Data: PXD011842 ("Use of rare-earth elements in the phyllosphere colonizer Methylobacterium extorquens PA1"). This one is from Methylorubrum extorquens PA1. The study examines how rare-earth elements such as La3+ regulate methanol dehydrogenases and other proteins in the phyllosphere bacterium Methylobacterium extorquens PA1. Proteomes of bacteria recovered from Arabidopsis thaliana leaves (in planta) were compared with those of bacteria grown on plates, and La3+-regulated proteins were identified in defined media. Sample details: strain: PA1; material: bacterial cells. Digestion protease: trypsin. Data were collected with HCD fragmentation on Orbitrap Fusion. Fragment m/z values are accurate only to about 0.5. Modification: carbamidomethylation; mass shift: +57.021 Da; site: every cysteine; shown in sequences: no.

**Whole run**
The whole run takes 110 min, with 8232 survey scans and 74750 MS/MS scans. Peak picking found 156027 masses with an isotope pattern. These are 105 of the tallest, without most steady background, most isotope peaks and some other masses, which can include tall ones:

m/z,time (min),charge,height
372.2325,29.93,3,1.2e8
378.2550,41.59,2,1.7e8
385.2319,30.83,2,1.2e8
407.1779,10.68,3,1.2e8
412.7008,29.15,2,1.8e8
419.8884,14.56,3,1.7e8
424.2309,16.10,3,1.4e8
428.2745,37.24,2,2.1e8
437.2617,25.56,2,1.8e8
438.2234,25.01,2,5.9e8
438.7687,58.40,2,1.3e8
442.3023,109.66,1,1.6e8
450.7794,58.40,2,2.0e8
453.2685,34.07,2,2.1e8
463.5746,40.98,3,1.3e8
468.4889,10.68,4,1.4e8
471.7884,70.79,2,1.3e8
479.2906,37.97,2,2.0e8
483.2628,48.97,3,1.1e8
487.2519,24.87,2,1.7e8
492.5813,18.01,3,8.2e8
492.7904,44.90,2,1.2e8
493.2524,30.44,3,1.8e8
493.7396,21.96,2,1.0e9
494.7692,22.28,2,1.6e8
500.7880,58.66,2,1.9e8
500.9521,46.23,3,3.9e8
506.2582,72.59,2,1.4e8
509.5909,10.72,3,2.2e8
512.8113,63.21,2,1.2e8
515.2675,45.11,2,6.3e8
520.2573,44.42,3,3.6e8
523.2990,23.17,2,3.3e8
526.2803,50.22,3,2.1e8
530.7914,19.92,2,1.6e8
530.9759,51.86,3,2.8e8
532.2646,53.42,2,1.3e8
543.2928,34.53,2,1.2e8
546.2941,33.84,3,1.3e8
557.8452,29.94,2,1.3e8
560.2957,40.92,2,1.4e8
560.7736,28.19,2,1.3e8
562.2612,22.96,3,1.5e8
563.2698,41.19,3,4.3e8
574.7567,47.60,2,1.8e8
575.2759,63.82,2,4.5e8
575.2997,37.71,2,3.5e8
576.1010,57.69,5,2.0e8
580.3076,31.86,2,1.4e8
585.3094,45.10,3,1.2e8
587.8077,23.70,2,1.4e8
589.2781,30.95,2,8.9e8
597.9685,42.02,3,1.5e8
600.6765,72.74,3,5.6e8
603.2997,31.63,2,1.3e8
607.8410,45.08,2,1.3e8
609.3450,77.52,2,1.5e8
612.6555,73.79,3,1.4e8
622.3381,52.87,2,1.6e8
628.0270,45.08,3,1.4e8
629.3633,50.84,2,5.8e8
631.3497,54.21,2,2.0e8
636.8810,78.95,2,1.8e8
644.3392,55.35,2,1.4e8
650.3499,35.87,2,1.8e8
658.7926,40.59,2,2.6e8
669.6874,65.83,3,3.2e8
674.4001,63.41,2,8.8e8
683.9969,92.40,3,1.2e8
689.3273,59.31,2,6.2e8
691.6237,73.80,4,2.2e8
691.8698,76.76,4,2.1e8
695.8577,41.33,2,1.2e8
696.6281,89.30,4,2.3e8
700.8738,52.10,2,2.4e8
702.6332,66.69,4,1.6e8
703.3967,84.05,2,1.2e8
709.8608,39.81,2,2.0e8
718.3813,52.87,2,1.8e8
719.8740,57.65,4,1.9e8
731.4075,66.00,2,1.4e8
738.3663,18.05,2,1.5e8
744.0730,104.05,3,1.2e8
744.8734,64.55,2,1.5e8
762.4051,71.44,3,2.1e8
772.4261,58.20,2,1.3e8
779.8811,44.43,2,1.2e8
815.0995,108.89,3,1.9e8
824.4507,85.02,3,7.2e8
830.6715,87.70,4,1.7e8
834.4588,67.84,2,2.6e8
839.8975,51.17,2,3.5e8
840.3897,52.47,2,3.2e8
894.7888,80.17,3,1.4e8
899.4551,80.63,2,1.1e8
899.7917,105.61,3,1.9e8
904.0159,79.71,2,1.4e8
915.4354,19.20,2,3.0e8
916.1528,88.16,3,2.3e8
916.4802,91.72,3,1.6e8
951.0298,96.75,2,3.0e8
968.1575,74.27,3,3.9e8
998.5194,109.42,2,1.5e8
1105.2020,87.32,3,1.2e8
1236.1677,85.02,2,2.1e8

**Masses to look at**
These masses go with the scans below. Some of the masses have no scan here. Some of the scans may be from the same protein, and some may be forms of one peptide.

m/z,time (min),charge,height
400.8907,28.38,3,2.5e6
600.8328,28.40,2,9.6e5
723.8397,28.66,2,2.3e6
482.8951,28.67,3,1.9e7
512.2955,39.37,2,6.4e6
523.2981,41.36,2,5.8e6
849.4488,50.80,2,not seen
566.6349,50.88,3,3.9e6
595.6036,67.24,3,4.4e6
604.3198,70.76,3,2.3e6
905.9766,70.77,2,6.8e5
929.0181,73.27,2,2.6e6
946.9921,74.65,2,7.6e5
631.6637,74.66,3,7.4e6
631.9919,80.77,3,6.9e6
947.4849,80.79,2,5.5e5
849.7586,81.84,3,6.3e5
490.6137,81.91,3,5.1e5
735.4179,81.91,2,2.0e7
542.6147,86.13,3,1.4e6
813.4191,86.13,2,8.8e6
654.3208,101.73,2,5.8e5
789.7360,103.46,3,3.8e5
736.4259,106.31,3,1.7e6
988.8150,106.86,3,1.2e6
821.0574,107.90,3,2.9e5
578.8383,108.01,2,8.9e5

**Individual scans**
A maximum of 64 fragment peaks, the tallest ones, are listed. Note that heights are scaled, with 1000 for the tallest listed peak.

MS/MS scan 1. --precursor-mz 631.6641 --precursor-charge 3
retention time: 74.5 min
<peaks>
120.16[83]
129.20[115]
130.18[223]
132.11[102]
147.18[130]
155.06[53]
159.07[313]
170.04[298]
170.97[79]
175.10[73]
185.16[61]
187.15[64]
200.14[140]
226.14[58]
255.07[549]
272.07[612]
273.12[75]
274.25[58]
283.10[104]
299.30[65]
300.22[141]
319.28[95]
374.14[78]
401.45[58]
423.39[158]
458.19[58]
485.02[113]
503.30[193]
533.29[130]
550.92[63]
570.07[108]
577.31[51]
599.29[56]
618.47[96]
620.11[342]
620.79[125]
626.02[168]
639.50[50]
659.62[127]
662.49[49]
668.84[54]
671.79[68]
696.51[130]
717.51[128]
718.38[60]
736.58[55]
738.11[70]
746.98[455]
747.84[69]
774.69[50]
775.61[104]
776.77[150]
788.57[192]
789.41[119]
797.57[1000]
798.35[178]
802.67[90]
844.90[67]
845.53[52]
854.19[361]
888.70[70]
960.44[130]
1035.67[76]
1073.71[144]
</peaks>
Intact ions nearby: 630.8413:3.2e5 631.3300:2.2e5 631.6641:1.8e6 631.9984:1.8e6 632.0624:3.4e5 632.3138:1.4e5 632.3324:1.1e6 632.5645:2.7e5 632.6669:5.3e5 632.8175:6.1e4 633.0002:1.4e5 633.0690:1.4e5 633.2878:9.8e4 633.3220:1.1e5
First choice: WLTTNGFLDKVDENLK - 99%
What each peak is: 120.16 (Imm-F), 129.20 (y1-H2O), 130.18 (y1-NH3), 147.18 (y1), 159.07 (Imm-W), 272.07 (a2), 300.22 (b2), 374.14 (y3), 401.45 (b3), 423.39 (y7^2), 503.30 (y4), 570.07 (y15^3), 599.29 (b5-NH3), 618.47 (y5), 626.02 (precursor-H2O^3), 639.50 (y11^2), 717.51 (y6), 718.38 (y6+i), 738.11 (y13-H2O^2), 746.98 (y13^2), 788.57 (y14-H2O^2), 797.57 (y14^2), 845.53 (y7), 854.19 (y15^2), 960.44 (y8), 1073.71 (y9)

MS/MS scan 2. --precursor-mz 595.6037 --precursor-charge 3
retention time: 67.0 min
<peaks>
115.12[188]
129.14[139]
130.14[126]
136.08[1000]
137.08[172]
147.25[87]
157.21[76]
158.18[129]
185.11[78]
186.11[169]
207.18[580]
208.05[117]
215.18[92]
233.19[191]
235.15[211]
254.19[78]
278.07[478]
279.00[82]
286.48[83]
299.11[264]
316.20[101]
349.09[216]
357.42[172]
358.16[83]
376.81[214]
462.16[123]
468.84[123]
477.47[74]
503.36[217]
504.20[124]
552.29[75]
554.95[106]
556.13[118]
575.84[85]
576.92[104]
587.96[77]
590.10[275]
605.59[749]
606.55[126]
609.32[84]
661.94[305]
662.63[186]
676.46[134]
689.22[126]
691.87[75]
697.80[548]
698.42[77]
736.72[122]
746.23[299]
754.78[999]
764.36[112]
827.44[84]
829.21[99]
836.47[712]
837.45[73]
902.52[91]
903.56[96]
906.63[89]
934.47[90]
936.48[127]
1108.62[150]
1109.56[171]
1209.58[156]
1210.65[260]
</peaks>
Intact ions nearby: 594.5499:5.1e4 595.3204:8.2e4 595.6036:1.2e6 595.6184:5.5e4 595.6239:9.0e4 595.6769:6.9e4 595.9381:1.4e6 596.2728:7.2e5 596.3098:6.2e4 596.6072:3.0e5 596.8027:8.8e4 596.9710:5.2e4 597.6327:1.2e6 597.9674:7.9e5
First choice: no confident match

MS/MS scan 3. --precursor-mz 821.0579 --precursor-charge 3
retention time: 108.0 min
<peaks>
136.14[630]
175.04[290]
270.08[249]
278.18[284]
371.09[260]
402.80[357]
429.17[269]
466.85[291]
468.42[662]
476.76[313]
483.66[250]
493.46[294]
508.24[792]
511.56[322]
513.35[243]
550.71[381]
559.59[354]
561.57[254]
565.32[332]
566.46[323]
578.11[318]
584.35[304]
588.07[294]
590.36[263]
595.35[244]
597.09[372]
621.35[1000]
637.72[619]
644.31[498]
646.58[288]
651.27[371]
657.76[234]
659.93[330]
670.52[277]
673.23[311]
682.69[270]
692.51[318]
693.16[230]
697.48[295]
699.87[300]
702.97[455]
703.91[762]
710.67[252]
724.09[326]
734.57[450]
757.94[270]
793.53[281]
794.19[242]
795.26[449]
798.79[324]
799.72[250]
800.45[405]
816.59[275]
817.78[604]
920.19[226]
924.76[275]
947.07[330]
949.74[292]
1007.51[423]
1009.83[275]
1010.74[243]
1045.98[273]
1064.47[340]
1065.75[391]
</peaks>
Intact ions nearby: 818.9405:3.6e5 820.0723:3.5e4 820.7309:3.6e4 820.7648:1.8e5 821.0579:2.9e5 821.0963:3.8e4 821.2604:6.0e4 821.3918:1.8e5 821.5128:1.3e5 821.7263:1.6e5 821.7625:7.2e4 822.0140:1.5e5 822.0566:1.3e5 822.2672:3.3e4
First choice: FPDAGVAMSMYNLDQSIIDFAR - 90%
What each peak is: 136.14 (Imm-Y), 175.04 (y1), 508.24 (y4), 621.35 (y5), 646.58 (y11^2), 734.57 (y6), 793.53 (y13^2), 949.74 (y8), 1007.51 (b10), 1064.47 (y9)

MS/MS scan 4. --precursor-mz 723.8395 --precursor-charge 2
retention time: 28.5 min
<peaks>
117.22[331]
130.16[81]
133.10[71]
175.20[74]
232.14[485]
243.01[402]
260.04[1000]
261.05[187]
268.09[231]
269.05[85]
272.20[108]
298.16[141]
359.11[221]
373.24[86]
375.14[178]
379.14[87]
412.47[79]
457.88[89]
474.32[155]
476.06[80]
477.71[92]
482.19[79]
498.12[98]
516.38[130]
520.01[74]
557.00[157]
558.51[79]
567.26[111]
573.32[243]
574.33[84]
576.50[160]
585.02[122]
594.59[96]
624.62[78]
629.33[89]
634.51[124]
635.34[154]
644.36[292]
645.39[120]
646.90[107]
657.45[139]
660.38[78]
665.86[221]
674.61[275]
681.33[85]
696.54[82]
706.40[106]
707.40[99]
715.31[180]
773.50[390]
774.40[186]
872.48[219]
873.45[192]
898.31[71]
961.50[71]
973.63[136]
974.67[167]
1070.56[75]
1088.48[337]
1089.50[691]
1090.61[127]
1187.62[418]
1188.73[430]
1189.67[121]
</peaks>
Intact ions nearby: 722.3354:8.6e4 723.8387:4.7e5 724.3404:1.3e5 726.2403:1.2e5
First choice: VCVDTVEAGHMTK - 99%
What each peak is: 130.16 (y1-NH3), 232.14 (a2), 260.04 (b2), 359.11 (b3), 379.14 (y3), 474.32 (b4), 516.38 (y4), 573.32 (y5), 574.33 (y5+i), 594.59 (y11^2), 644.36 (y6), 645.39 (y6+i), 674.61 (y12^2 or b6), 773.50 (y7), 774.40 (y7+i), 872.48 (y8), 973.63 (y9), 1070.56 (y10-H2O), 1088.48 (y10), 1187.62 (y11)

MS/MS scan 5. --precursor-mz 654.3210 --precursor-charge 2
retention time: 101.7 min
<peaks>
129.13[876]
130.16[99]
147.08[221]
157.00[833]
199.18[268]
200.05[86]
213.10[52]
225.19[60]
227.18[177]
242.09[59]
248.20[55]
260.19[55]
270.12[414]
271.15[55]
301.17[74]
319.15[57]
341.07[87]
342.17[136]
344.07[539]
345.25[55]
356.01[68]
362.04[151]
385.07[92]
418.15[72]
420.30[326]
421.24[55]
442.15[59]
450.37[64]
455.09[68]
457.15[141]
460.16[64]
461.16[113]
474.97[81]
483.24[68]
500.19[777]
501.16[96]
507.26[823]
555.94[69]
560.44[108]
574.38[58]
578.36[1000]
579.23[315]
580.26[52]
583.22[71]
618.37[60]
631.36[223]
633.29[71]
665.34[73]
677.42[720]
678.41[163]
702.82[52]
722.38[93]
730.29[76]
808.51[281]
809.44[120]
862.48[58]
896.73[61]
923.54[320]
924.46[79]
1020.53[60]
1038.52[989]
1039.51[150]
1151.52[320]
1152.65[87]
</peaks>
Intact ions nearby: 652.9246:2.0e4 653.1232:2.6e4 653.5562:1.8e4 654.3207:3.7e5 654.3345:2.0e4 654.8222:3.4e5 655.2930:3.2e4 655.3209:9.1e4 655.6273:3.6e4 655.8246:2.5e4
First choice: [Carbamyl]-LIDDMVASCLK - 90%
What each peak is: 129.13 (a1), 147.08 (y1), 157.00 (b1), 260.19 (y2), 270.12 (b2), 385.07 (b3), 420.30 (y3), 421.24 (y3+i), 500.19 (b4), 501.16 (b4+i), 507.26 (y4), 560.44 (y5-H2O), 578.36 (y5), 579.23 (y5+i), 631.36 (b5), 677.42 (y6), 678.41 (y6+i), 730.29 (b6), 808.51 (y7), 809.44 (y7+i), 923.54 (y8), 924.46 (y8+i), 1038.52 (y9), 1039.51 (y9+i), 1151.52 (y10), 1152.65 (y10+i)

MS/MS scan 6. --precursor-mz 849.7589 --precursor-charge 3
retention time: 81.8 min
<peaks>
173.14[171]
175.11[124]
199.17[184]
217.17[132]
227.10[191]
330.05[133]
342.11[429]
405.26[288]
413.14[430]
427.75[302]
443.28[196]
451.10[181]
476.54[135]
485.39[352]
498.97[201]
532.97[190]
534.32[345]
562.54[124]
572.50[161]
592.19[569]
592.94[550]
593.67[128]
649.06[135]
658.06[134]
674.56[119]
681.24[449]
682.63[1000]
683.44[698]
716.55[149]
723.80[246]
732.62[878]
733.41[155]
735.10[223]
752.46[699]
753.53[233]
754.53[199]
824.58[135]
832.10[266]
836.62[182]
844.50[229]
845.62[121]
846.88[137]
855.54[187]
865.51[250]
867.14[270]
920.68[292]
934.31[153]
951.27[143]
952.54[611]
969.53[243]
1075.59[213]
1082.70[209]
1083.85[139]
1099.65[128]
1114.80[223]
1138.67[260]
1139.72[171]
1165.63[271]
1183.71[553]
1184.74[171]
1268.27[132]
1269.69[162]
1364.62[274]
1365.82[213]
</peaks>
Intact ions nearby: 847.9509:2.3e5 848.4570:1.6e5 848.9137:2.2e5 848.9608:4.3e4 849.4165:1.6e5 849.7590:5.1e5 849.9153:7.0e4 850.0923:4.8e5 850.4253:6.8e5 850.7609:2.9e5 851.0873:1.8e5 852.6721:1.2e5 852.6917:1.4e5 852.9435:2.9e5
First choice: RPGLSELTDLTPEDASLAFEETR - 99%
What each peak is: 175.11 (y1), 405.26 (y3), 427.75 (b8^2), 485.39 (b9^2), 534.32 (y4), 592.19 (b11^2), 681.24 (y5), 682.63 (y12^2), 752.46 (y6), 836.62 (b8-H2O), 865.51 (y7), 934.31 (b18^2), 952.54 (y8), 969.53 (b9), 1082.70 (b10), 1083.85 (b10+i), 1138.67 (y10), 1139.72 (y10+i), 1183.71 (b11), 1184.74 (b11+i), 1364.62 (y12)

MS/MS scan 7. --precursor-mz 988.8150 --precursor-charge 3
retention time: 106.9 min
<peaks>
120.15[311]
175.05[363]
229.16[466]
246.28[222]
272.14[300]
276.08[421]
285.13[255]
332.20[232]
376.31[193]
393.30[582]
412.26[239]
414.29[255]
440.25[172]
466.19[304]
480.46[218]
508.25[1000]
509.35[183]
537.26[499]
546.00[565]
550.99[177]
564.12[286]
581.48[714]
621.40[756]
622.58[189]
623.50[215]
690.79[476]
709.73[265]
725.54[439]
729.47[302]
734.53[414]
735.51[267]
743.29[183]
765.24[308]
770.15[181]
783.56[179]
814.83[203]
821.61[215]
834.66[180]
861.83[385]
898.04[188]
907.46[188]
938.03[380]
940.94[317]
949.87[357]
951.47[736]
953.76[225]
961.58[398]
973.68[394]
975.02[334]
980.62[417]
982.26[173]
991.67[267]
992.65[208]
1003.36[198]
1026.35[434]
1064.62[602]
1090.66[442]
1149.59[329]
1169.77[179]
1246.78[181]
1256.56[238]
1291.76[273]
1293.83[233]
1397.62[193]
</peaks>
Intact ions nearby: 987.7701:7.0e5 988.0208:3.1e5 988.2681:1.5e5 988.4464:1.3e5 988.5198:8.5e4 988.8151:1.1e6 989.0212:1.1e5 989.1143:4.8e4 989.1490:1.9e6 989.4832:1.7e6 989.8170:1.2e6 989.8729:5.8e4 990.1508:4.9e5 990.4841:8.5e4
Relative to scan 3, the neutral mass is about 503.27 Da heavier. The peaks in common include that scan's y1, y4, y5, y6 and y9.
First choice: EVFKFPDAGVAMSMYNLDQSIIDFAR - 99%
What each peak is: 120.15 (Imm-F), 175.05 (y1), 229.16 (b2), 246.28 (y2), 376.31 (b3 or y3-NH3), 393.30 (y3), 508.25 (y4), 509.35 (y4+i), 546.00 (b10^2), 581.48 (b11^2), 621.40 (y5), 622.58 (y5+i), 690.79 (b13^2), 734.53 (y6), 821.61 (y7), 938.03 (y16^2), 991.67 (b9), 992.65 (b9+i), 1064.62 (y9), 1090.66 (b10), 1291.76 (y11)

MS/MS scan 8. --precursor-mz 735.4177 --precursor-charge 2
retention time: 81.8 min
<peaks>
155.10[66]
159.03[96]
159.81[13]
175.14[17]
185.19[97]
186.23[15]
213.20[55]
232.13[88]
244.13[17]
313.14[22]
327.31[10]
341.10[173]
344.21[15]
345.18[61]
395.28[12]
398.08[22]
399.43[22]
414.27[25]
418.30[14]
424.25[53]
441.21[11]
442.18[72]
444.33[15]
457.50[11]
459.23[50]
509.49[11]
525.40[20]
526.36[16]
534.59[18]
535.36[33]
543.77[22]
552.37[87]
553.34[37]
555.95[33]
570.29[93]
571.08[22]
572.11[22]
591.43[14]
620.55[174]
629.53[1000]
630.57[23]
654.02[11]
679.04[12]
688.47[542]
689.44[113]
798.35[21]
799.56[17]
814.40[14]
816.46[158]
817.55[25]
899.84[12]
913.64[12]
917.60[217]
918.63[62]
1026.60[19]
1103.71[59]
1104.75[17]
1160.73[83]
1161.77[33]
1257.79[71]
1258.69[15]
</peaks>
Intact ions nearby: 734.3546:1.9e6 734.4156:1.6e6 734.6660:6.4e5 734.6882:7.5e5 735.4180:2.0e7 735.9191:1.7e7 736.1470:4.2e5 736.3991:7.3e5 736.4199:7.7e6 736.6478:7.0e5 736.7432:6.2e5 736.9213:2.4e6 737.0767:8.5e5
First choice: LVPGWTQPFVIGR - 99%
What each peak is: 159.03 (Imm-W), 185.19 (a2), 213.20 (b2), 232.13 (y2), 345.18 (y3), 459.23 (y8^2), 535.36 (b5-H2O), 552.37 (y9^2), 620.55 (y11-H2O^2), 629.53 (y11^2), 688.47 (y6), 689.44 (y6+i), 816.46 (y7), 817.55 (y7+i), 917.60 (y8), 918.63 (y8+i), 1103.71 (y9), 1104.75 (y9+i), 1160.73 (y10), 1161.77 (y10+i), 1257.79 (y11), 1258.69 (y11+i)

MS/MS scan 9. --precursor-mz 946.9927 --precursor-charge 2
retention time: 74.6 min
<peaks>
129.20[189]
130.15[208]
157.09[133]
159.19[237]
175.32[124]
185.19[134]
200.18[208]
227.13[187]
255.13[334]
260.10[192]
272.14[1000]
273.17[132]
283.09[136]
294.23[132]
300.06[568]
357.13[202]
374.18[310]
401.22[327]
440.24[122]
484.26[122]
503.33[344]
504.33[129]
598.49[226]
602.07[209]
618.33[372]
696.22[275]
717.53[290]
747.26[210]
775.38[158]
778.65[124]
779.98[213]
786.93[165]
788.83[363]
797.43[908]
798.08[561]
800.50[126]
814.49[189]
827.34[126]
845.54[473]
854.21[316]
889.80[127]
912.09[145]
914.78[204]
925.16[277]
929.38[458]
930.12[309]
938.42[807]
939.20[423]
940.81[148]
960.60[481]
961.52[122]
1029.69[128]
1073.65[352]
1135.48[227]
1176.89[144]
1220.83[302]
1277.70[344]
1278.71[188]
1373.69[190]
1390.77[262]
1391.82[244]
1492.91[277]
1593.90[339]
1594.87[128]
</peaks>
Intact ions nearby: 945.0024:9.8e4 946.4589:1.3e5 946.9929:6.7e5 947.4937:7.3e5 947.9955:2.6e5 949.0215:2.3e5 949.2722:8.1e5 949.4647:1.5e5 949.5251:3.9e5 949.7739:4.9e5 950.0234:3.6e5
Same neutral mass as scan 1, at another charge and at about the same time. The peaks in common include scan 1's y5, y6, y7, y8, y9, y13^2, y14^2 and y15^2.
First choice: WLTTNGFLDKVDENLK - 99%
What each peak is: 129.20 (y1-H2O), 130.15 (y1-NH3), 272.14 (a2), 374.18 (y3), 401.22 (b3), 484.26 (b4-H2O), 503.33 (y4), 504.33 (y4+i), 598.49 (b5-H2O), 602.07 (y10-H2O^2), 618.33 (y5), 717.53 (y6), 747.26 (y13^2), 797.43 (y14^2), 845.54 (y7), 854.21 (y15^2), 938.42 (precursor-H2O^2), 960.60 (y8), 961.52 (y8+i), 1073.65 (y9), 1220.83 (y10), 1277.70 (y11), 1278.71 (y11+i), 1373.69 (b12-NH3), 1390.77 (b12), 1391.82 (y12), 1492.91 (y13), 1593.90 (y14), 1594.87 (y14+i)

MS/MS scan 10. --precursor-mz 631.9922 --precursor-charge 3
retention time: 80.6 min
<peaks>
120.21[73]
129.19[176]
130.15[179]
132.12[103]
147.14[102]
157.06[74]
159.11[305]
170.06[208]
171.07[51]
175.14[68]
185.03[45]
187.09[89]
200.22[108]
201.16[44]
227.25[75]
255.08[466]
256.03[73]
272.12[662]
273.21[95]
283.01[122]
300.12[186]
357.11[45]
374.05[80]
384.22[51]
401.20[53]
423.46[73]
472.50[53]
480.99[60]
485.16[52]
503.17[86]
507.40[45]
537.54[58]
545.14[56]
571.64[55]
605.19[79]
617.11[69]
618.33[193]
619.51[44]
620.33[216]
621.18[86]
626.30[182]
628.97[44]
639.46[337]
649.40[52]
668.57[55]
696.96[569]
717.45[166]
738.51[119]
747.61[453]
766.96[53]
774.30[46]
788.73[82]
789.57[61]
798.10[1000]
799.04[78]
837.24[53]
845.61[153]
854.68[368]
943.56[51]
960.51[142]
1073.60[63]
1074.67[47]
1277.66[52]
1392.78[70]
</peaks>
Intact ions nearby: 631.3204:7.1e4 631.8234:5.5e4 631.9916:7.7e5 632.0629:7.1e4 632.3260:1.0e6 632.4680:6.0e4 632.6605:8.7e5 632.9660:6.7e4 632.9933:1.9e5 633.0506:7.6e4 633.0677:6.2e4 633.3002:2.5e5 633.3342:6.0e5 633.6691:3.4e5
Relative to scan 9, this peptide measures about 0.98 Da heavier. Shared peaks include that scan's y4, y5, y6, y8, y9, y11, y13^2 and y15^2.
First choice: WLTTN[Deamidated]GFLDKVDENLK - 98%
What each peak is: 120.21 (Imm-F), 129.19 (y1-H2O), 130.15 (y1-NH3), 147.14 (y1), 159.11 (Imm-W), 272.12 (a2), 300.12 (b2), 401.20 (b3), 423.46 (y7^2), 480.99 (y8^2), 503.17 (y4), 537.54 (y9^2), 618.33 (y5), 619.51 (y5+i), 626.30 (precursor-H2O^3), 639.46 (y11^2), 696.96 (y12^2), 717.45 (y6), 738.51 (y13-H2O^2), 747.61 (y13^2), 798.10 (y14^2), 845.61 (y7 or y15-H2O^2), 854.68 (y15^2), 943.56 (y8-NH3), 960.51 (y8), 1073.60 (y9), 1074.67 (y9+i), 1277.66 (y11), 1392.78 (y12)

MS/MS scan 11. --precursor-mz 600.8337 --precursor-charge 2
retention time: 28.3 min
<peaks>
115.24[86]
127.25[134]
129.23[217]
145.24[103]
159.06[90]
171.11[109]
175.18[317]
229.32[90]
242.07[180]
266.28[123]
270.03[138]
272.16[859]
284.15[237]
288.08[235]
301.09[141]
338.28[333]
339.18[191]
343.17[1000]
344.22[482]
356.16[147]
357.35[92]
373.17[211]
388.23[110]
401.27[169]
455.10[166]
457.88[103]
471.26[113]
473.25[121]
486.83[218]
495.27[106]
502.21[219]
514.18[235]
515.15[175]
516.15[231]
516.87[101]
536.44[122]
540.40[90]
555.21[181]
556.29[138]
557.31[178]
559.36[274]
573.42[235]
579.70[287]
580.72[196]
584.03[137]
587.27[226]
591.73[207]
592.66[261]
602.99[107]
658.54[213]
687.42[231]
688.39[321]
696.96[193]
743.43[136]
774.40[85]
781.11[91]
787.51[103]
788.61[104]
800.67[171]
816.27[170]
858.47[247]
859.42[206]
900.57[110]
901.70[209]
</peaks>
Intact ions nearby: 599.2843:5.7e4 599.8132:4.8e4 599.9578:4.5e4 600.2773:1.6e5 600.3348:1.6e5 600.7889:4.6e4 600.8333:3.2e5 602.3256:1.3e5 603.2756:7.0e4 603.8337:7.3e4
First choice: ATDLLKTDPAR - 99%
What each peak is: 175.18 (y1), 270.03 (b3-H2O), 288.08 (b3), 343.17 (y3), 373.17 (a4), 401.27 (b4), 559.36 (y5), 687.42 (y6), 743.43 (b7), 858.47 (b8)

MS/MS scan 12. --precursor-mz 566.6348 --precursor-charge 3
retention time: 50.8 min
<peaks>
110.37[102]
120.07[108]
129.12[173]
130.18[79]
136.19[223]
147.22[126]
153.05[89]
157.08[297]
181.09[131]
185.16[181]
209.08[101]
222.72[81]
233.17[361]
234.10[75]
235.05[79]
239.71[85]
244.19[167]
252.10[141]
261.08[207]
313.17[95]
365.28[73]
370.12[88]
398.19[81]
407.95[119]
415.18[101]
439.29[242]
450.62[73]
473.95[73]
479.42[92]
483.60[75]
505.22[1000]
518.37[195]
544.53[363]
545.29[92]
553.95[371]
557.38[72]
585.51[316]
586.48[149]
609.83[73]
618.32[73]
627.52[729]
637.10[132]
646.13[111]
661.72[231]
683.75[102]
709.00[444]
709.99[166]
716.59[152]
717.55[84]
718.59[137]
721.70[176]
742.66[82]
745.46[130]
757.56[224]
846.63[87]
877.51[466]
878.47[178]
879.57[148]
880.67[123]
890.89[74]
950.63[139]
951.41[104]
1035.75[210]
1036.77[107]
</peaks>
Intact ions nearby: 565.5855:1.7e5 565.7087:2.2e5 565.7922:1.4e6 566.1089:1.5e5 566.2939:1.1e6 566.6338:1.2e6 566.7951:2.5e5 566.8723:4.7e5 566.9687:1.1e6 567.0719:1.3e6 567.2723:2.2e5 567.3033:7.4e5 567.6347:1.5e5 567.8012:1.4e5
First choice: LAPYFASAPSKAEAFK - 99%
What each peak is: 120.07 (Imm-F), 129.12 (y1-H2O), 136.19 (Imm-Y), 147.22 (y1), 157.08 (a2), 185.16 (b2), 365.28 (y3), 439.29 (y8^2), 450.62 (b9-H2O^2), 505.22 (y14^3), 518.37 (y10^2), 553.95 (y11^2), 618.32 (y12-H2O^2), 627.52 (y12^2), 709.00 (y13^2), 757.56 (y14^2), 877.51 (y8), 878.47 (y8+i), 1035.75 (y10), 1036.77 (y10+i)

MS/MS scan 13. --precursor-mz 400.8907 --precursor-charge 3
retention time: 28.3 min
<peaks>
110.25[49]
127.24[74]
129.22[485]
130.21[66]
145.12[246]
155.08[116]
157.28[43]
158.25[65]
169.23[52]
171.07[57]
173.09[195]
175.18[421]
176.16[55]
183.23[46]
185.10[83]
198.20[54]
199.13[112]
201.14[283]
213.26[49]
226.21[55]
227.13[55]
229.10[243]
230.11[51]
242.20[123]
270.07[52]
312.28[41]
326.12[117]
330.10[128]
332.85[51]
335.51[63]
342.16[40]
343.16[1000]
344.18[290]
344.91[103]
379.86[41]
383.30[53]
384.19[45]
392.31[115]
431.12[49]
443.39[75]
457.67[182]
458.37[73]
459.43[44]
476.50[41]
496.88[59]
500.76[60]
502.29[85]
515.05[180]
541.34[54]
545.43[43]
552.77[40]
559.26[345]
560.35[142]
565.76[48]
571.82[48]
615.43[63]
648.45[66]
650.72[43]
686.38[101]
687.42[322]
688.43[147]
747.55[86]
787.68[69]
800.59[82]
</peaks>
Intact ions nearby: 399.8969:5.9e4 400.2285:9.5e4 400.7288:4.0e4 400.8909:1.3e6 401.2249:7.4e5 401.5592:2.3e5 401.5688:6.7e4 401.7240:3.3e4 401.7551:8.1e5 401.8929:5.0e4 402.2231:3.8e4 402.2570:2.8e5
Same neutral mass as scan 11, at another charge and at about the same time. Shared peaks include scan 11's y1, y3, y5 and y6.
First choice: ATDLLKTDPAR - 99%
What each peak is: 145.12 (a2), 155.08 (b2-H2O), 173.09 (b2), 175.18 (y1), 201.14 (b4^2), 229.10 (y2-NH3), 270.07 (b3-H2O), 326.12 (y3-NH3), 343.16 (y3), 457.67 (y8^2), 458.37 (y4), 515.05 (y9^2), 559.26 (y5), 560.35 (y5+i), 687.42 (y6), 688.43 (y6+i), 800.59 (y7)

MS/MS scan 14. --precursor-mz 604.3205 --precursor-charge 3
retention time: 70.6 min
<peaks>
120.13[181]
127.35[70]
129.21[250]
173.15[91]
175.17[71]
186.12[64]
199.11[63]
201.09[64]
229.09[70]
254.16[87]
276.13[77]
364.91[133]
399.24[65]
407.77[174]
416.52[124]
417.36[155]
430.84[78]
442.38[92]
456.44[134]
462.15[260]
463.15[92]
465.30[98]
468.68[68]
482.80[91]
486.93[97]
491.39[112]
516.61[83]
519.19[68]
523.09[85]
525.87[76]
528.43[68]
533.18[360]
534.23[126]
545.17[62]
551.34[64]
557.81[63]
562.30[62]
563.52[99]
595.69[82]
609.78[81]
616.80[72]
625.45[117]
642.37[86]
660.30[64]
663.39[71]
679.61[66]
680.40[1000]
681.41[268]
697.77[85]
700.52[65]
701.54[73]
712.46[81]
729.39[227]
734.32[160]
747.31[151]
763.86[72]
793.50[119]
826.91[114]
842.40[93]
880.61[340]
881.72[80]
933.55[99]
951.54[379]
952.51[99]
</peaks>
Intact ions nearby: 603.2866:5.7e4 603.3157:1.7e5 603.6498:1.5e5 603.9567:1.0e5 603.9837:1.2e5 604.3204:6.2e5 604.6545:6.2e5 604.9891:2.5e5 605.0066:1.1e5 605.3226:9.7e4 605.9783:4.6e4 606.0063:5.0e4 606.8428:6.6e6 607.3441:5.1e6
First choice: GKATSTNSIASIFAWTR - 99%
What each peak is: 120.13 (Imm-F), 129.21 (b3^2), 175.17 (y1), 186.12 (b2), 229.09 (a3), 276.13 (y2), 430.84 (b9^2), 462.15 (y3), 463.15 (y3+i), 528.43 (b6-H2O), 533.18 (y4 or y9^2), 642.37 (b7-H2O), 660.30 (b7), 663.39 (y5-NH3), 680.40 (y5), 681.41 (y5+i), 729.39 (b8-H2O), 747.31 (b8), 793.50 (y6), 880.61 (y7), 881.72 (y7+i), 951.54 (y8), 952.51 (y8+i)

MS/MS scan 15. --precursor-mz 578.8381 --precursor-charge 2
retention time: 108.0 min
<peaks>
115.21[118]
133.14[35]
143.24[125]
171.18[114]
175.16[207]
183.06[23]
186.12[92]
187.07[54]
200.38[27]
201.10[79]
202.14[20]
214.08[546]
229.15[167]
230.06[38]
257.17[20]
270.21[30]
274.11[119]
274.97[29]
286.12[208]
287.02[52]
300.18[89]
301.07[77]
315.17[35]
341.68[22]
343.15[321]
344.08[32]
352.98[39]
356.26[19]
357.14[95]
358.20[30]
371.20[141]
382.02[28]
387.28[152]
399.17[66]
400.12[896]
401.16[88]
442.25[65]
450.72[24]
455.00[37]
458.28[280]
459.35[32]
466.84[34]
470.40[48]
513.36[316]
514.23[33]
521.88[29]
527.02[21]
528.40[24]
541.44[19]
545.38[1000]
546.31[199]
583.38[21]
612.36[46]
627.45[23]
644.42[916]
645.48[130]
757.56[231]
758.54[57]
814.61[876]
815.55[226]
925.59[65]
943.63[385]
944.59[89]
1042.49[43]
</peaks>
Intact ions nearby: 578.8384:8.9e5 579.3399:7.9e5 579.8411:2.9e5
First choice: [Carbamyl]-AVEGLVSALVR - 90%
What each peak is: 115.21 (b1), 175.16 (y1), 186.12 (a2), 214.08 (b2), 257.17 (y2-NH3), 274.11 (y2), 315.17 (a3), 343.15 (b3), 387.28 (y3), 400.12 (b4), 401.16 (b4+i), 458.28 (y4), 459.35 (y4+i), 513.36 (b5), 514.23 (b5+i), 521.88 (y10^2), 528.40 (y5-NH3), 545.38 (y5), 546.31 (y5+i), 612.36 (b6), 627.45 (y6-NH3), 644.42 (y6), 645.48 (y6+i), 757.56 (y7), 758.54 (y7+i), 814.61 (y8), 815.55 (y8+i), 925.59 (y9-H2O), 943.63 (y9), 944.59 (y9+i)

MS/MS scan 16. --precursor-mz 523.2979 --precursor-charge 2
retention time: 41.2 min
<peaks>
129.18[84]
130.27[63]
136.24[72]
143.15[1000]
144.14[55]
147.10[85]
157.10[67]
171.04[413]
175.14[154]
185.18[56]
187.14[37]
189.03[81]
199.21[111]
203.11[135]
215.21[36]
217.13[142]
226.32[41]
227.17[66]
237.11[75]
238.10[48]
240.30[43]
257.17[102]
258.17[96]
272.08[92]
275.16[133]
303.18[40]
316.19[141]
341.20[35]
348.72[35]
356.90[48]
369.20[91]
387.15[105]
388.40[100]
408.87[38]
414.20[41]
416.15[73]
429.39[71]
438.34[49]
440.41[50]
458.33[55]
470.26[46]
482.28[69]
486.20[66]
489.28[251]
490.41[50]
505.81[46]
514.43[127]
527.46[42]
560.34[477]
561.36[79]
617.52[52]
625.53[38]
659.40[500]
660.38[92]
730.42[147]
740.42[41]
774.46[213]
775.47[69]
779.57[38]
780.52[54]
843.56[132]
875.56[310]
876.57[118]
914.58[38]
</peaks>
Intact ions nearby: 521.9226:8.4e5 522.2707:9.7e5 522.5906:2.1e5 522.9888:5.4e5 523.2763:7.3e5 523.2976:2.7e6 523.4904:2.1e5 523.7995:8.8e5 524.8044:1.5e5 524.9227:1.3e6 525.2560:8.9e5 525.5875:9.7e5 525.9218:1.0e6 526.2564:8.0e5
First choice: GITDVATIQK - 99%
What each peak is: 129.18 (y1-H2O), 143.15 (a2), 147.10 (y1), 171.04 (b2), 257.17 (y2-H2O), 272.08 (b3), 275.16 (y2), 369.20 (b4-H2O), 387.15 (b4), 438.34 (y8^2), 486.20 (b5), 489.28 (y4), 490.41 (y4+i), 514.43 (precursor-H2O^2), 560.34 (y5), 561.36 (y5+i), 659.40 (y6), 660.38 (y6+i), 774.46 (y7), 775.47 (y7+i), 875.56 (y8), 876.57 (y8+i)

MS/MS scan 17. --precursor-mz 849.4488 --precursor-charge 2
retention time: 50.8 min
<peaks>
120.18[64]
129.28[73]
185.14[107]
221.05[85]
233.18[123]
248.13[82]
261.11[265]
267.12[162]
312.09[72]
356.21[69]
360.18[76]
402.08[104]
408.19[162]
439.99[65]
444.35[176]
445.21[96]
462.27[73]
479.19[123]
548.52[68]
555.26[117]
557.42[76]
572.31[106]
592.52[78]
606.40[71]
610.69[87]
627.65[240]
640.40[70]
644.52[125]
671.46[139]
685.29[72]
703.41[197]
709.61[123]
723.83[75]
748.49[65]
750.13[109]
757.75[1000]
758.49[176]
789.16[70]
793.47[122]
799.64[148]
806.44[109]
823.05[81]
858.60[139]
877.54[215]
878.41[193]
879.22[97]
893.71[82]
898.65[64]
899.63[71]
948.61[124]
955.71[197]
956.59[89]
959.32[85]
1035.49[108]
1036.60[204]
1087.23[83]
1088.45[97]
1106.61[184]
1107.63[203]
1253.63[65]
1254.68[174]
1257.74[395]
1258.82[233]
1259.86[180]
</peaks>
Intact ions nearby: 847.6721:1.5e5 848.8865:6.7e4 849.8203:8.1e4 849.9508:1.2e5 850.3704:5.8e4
The same neutral mass as scan 12, in a different charge state and at about the same time. The peaks in common include scan 12's b2, y8, y10, y12^2 and y14^2.
First choice: LAPYFASAPSKAEAFK - 90%
What each peak is: 120.18 (Imm-F), 129.28 (y1-H2O), 185.14 (b2), 548.52 (y5-NH3), 592.52 (b5), 627.65 (y12^2), 748.49 (y14-H2O^2), 757.75 (y14^2), 877.54 (y8), 948.61 (y9), 1035.49 (y10), 1106.61 (y11), 1253.63 (y12)

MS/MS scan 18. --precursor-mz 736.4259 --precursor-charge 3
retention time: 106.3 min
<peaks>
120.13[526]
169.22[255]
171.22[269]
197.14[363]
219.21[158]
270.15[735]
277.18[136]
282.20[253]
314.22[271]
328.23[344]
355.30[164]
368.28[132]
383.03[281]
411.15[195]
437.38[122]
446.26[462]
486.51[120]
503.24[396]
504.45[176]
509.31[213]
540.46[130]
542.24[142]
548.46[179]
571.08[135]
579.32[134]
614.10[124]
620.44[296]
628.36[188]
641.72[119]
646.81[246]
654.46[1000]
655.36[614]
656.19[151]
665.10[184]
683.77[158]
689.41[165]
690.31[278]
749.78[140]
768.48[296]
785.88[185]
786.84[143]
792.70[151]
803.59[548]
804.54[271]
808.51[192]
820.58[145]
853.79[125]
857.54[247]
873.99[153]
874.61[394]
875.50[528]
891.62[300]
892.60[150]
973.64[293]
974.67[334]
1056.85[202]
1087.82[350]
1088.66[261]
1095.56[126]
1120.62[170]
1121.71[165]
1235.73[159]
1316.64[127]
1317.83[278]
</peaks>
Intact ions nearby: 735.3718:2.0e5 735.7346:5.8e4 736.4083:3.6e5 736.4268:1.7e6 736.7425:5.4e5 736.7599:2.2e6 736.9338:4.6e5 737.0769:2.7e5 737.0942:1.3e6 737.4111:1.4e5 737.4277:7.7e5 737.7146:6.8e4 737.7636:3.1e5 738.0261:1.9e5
First choice: IGVIPVIGAAPVFVANGEGWLK - 99%
What each peak is: 120.13 (Imm-F), 171.22 (b2), 270.15 (b3), 355.30 (a4), 446.26 (y3), 503.24 (y4), 579.32 (b6), 689.41 (y6), 803.59 (y7), 804.54 (y7+i), 820.58 (b9), 857.54 (y8-NH3), 874.61 (y8), 891.62 (b10), 892.60 (b10+i), 973.64 (y9), 974.67 (b20^2), 1087.82 (b12), 1088.66 (b12+i), 1120.62 (y10), 1316.64 (y12)

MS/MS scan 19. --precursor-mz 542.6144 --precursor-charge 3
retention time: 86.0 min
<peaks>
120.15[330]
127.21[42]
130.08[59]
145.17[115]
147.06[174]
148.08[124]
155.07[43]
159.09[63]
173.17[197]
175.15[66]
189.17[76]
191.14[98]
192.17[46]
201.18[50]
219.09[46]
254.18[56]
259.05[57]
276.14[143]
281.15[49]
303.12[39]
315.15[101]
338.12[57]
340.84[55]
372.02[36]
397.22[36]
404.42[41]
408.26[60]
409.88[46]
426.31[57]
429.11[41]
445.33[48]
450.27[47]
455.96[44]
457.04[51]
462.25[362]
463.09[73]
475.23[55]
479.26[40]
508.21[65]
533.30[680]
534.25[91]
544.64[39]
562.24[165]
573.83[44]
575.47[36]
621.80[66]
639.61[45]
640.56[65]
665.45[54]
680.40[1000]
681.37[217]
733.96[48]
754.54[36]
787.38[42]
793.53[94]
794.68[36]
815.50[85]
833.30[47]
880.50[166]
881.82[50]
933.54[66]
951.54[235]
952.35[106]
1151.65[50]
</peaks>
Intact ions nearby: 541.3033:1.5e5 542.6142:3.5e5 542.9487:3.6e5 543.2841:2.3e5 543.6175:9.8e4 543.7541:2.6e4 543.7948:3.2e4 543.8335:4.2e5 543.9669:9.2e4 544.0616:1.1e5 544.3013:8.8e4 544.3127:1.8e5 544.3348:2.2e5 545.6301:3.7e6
Relative to scan 14, the neutral mass is about 185.12 Da lighter. The peaks in common include scan 14's y1, y2, y3, y5, y6, y7 and y8. Moved by the same mass: scan 14's b7 to 475.23 (b5 here), b8 to 562.24 (b6 here).
First choice: ATSTNSIASIFAWTR - 99%
What each peak is: 120.15 (Imm-F), 145.17 (a2), 155.07 (b2-H2O), 159.09 (Imm-W), 173.17 (b2), 175.15 (y1), 276.14 (y2), 340.84 (y5^2), 397.22 (y6^2), 408.26 (b9-H2O^2), 462.25 (y3), 463.09 (y3+i), 475.23 (b5), 533.30 (y4), 534.25 (y4+i), 562.24 (b6), 573.83 (b12-H2O^2), 680.40 (y5), 681.37 (y5+i), 793.53 (y6), 794.68 (y6+i), 815.50 (b9-H2O), 880.50 (y7), 933.54 (y8-H2O), 951.54 (y8), 952.35 (y8+i), 1151.65 (y10)

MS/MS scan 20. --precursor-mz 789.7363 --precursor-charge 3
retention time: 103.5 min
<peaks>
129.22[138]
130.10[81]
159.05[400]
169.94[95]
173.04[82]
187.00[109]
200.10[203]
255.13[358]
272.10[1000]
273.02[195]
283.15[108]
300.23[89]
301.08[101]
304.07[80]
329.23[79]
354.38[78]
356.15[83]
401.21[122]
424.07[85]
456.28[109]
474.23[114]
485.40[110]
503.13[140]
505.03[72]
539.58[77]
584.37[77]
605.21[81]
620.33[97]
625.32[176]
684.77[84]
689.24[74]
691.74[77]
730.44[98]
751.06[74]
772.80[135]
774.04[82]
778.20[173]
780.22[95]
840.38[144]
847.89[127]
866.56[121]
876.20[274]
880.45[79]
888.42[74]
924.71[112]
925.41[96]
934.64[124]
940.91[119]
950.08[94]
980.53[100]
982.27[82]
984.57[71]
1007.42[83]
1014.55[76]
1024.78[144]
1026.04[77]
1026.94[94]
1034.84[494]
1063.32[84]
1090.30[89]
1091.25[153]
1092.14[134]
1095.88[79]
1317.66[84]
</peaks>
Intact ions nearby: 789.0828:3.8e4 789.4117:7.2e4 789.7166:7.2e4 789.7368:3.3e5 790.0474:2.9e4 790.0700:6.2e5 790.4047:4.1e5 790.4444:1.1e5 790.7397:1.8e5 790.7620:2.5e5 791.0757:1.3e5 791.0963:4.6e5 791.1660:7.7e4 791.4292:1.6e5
Relative to scan 10, this peptide measures about 473.23 Da heavier. Shared peaks include scan 10's b2 and b3. Shifted by that mass, divided by the ion's charge: scan 10's y1 to 620.33 (y6 here), y11^2 to 876.20 (y16^2 here), y14^2 to 1034.84 (y19^2 here), y15^2 to 1091.25 (y20^2 here).
First choice: WLTTN[Deamidated]GFLDKVDENLKTAMAV - 80% or WLTTNGFLDKVDEN[Deamidated]LKTAMAV - 5% or other - 15%
What each peak is, assuming the first: 159.05 (Imm-W), 272.10 (a2), 300.23 (b2), 401.21 (b3), 474.23 (y5-H2O or a4), 584.37 (y16^3), 620.33 (y6), 751.06 (b20^3), 847.89 (y15^2), 876.20 (y16^2), 924.71 (y17-H2O^2), 934.64 (b8), 1024.78 (b18^2), 1034.84 (y19^2), 1090.30 (b19^2), 1091.25 (y20^2)

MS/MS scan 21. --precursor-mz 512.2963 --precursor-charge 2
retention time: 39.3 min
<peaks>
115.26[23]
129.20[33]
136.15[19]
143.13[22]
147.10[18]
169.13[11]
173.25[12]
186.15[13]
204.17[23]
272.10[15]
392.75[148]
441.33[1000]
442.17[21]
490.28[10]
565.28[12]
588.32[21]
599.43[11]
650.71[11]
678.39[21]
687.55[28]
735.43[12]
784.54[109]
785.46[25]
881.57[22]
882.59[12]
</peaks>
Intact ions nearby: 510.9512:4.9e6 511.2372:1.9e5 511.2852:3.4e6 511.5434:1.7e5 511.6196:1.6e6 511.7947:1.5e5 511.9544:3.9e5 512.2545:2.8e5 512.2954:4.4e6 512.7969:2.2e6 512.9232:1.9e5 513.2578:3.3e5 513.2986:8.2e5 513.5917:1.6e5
First choice: AAPPVEAALGK - 99%
What each peak is: 115.26 (a2), 129.20 (y1-H2O), 143.13 (b2), 186.15 (y2-H2O), 204.17 (y2), 392.75 (y8^2), 441.33 (y9^2), 588.32 (y6), 687.55 (y7), 784.54 (y8), 785.46 (y8+i), 881.57 (y9), 882.59 (y9+i)

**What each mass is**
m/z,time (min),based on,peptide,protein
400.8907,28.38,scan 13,ATDLLKTDPAR,ABC-type nitrate/sulfonate/bicarbonate transport systems periplasmic components-like protein (B7KSE4)
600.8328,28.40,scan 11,ATDLLKTDPAR,ABC-type nitrate/sulfonate/bicarbonate transport systems periplasmic components-like protein (B7KSE4)
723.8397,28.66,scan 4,VCVDTVEAGHMTK,icd
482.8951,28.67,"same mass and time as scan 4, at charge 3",VCVDTVEAGHMTK,icd
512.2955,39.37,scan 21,AAPPVEAALGK,ABC-type nitrate/sulfonate/bicarbonate transport systems periplasmic components-like protein (B7KSE4)
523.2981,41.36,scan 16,GITDVATIQK,ABC-type nitrate/sulfonate/bicarbonate transport systems periplasmic components-like protein (B7KSE4)
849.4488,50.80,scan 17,LAPYFASAPSKAEAFK,ABC-type nitrate/sulfonate/bicarbonate transport systems periplasmic components-like protein (B7KSE4)
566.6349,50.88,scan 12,LAPYFASAPSKAEAFK,ABC-type nitrate/sulfonate/bicarbonate transport systems periplasmic components-like protein (B7KSE4)
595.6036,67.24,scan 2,not assigned,-
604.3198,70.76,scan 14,GKATSTNSIASIFAWTR,icd
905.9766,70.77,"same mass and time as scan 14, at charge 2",GKATSTNSIASIFAWTR,icd
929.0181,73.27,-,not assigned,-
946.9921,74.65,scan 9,WLTTNGFLDKVDENLK,icd
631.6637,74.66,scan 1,WLTTNGFLDKVDENLK,icd
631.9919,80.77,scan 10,WLTTN[Deamidated]GFLDKVDENLK,icd
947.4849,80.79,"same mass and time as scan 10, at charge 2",WLTTN[Deamidated]GFLDKVDENLK,icd
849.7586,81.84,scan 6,RPGLSELTDLTPEDASLAFEETR,HIT family protein (A0A1S1NLQ6)
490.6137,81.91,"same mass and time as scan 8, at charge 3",LVPGWTQPFVIGR,icd
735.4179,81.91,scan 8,LVPGWTQPFVIGR,icd
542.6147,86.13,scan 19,ATSTNSIASIFAWTR,icd
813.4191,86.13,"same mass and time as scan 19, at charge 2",ATSTNSIASIFAWTR,icd
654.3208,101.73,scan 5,[Carbamyl]-LIDDMVASCLK,icd
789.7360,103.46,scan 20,WLTTN[Deamidated]GFLDKVDENLKTAMAV (site uncertain),icd
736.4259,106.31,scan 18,IGVIPVIGAAPVFVANGEGWLK,ABC-type nitrate/sulfonate/bicarbonate transport systems periplasmic components-like protein (B7KSE4)
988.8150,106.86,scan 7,EVFKFPDAGVAMSMYNLDQSIIDFAR,icd
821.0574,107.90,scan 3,FPDAGVAMSMYNLDQSIIDFAR,icd
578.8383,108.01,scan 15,[Carbamyl]-AVEGLVSALVR,ABC-type nitrate/sulfonate/bicarbonate transport systems periplasmic components-like protein (B7KSE4)

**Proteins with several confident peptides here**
- Scans 1, 3, 4, 5, 7, 8, 9, 10, 14, 19 and 20: 9 peptides of Isocitrate dehydrogenase [NADP] (icd, A0A1S1P833, Methylorubrum extorquens). These scans cover residues 120-132, 167-192, 248-258, 320-336, 360-372 and 384-404 of its 404 residues.
- Scans 11, 12, 13, 15, 16, 17, 18 and 21: 6 peptides of ABC-type nitrate/sulfonate/bicarbonate transport systems periplasmic components-like protein (Mchl_4846, B7KSE4, Methylorubrum extorquens). These scans cover residues 34-55, 120-135 and 245-287 of its 341 residues.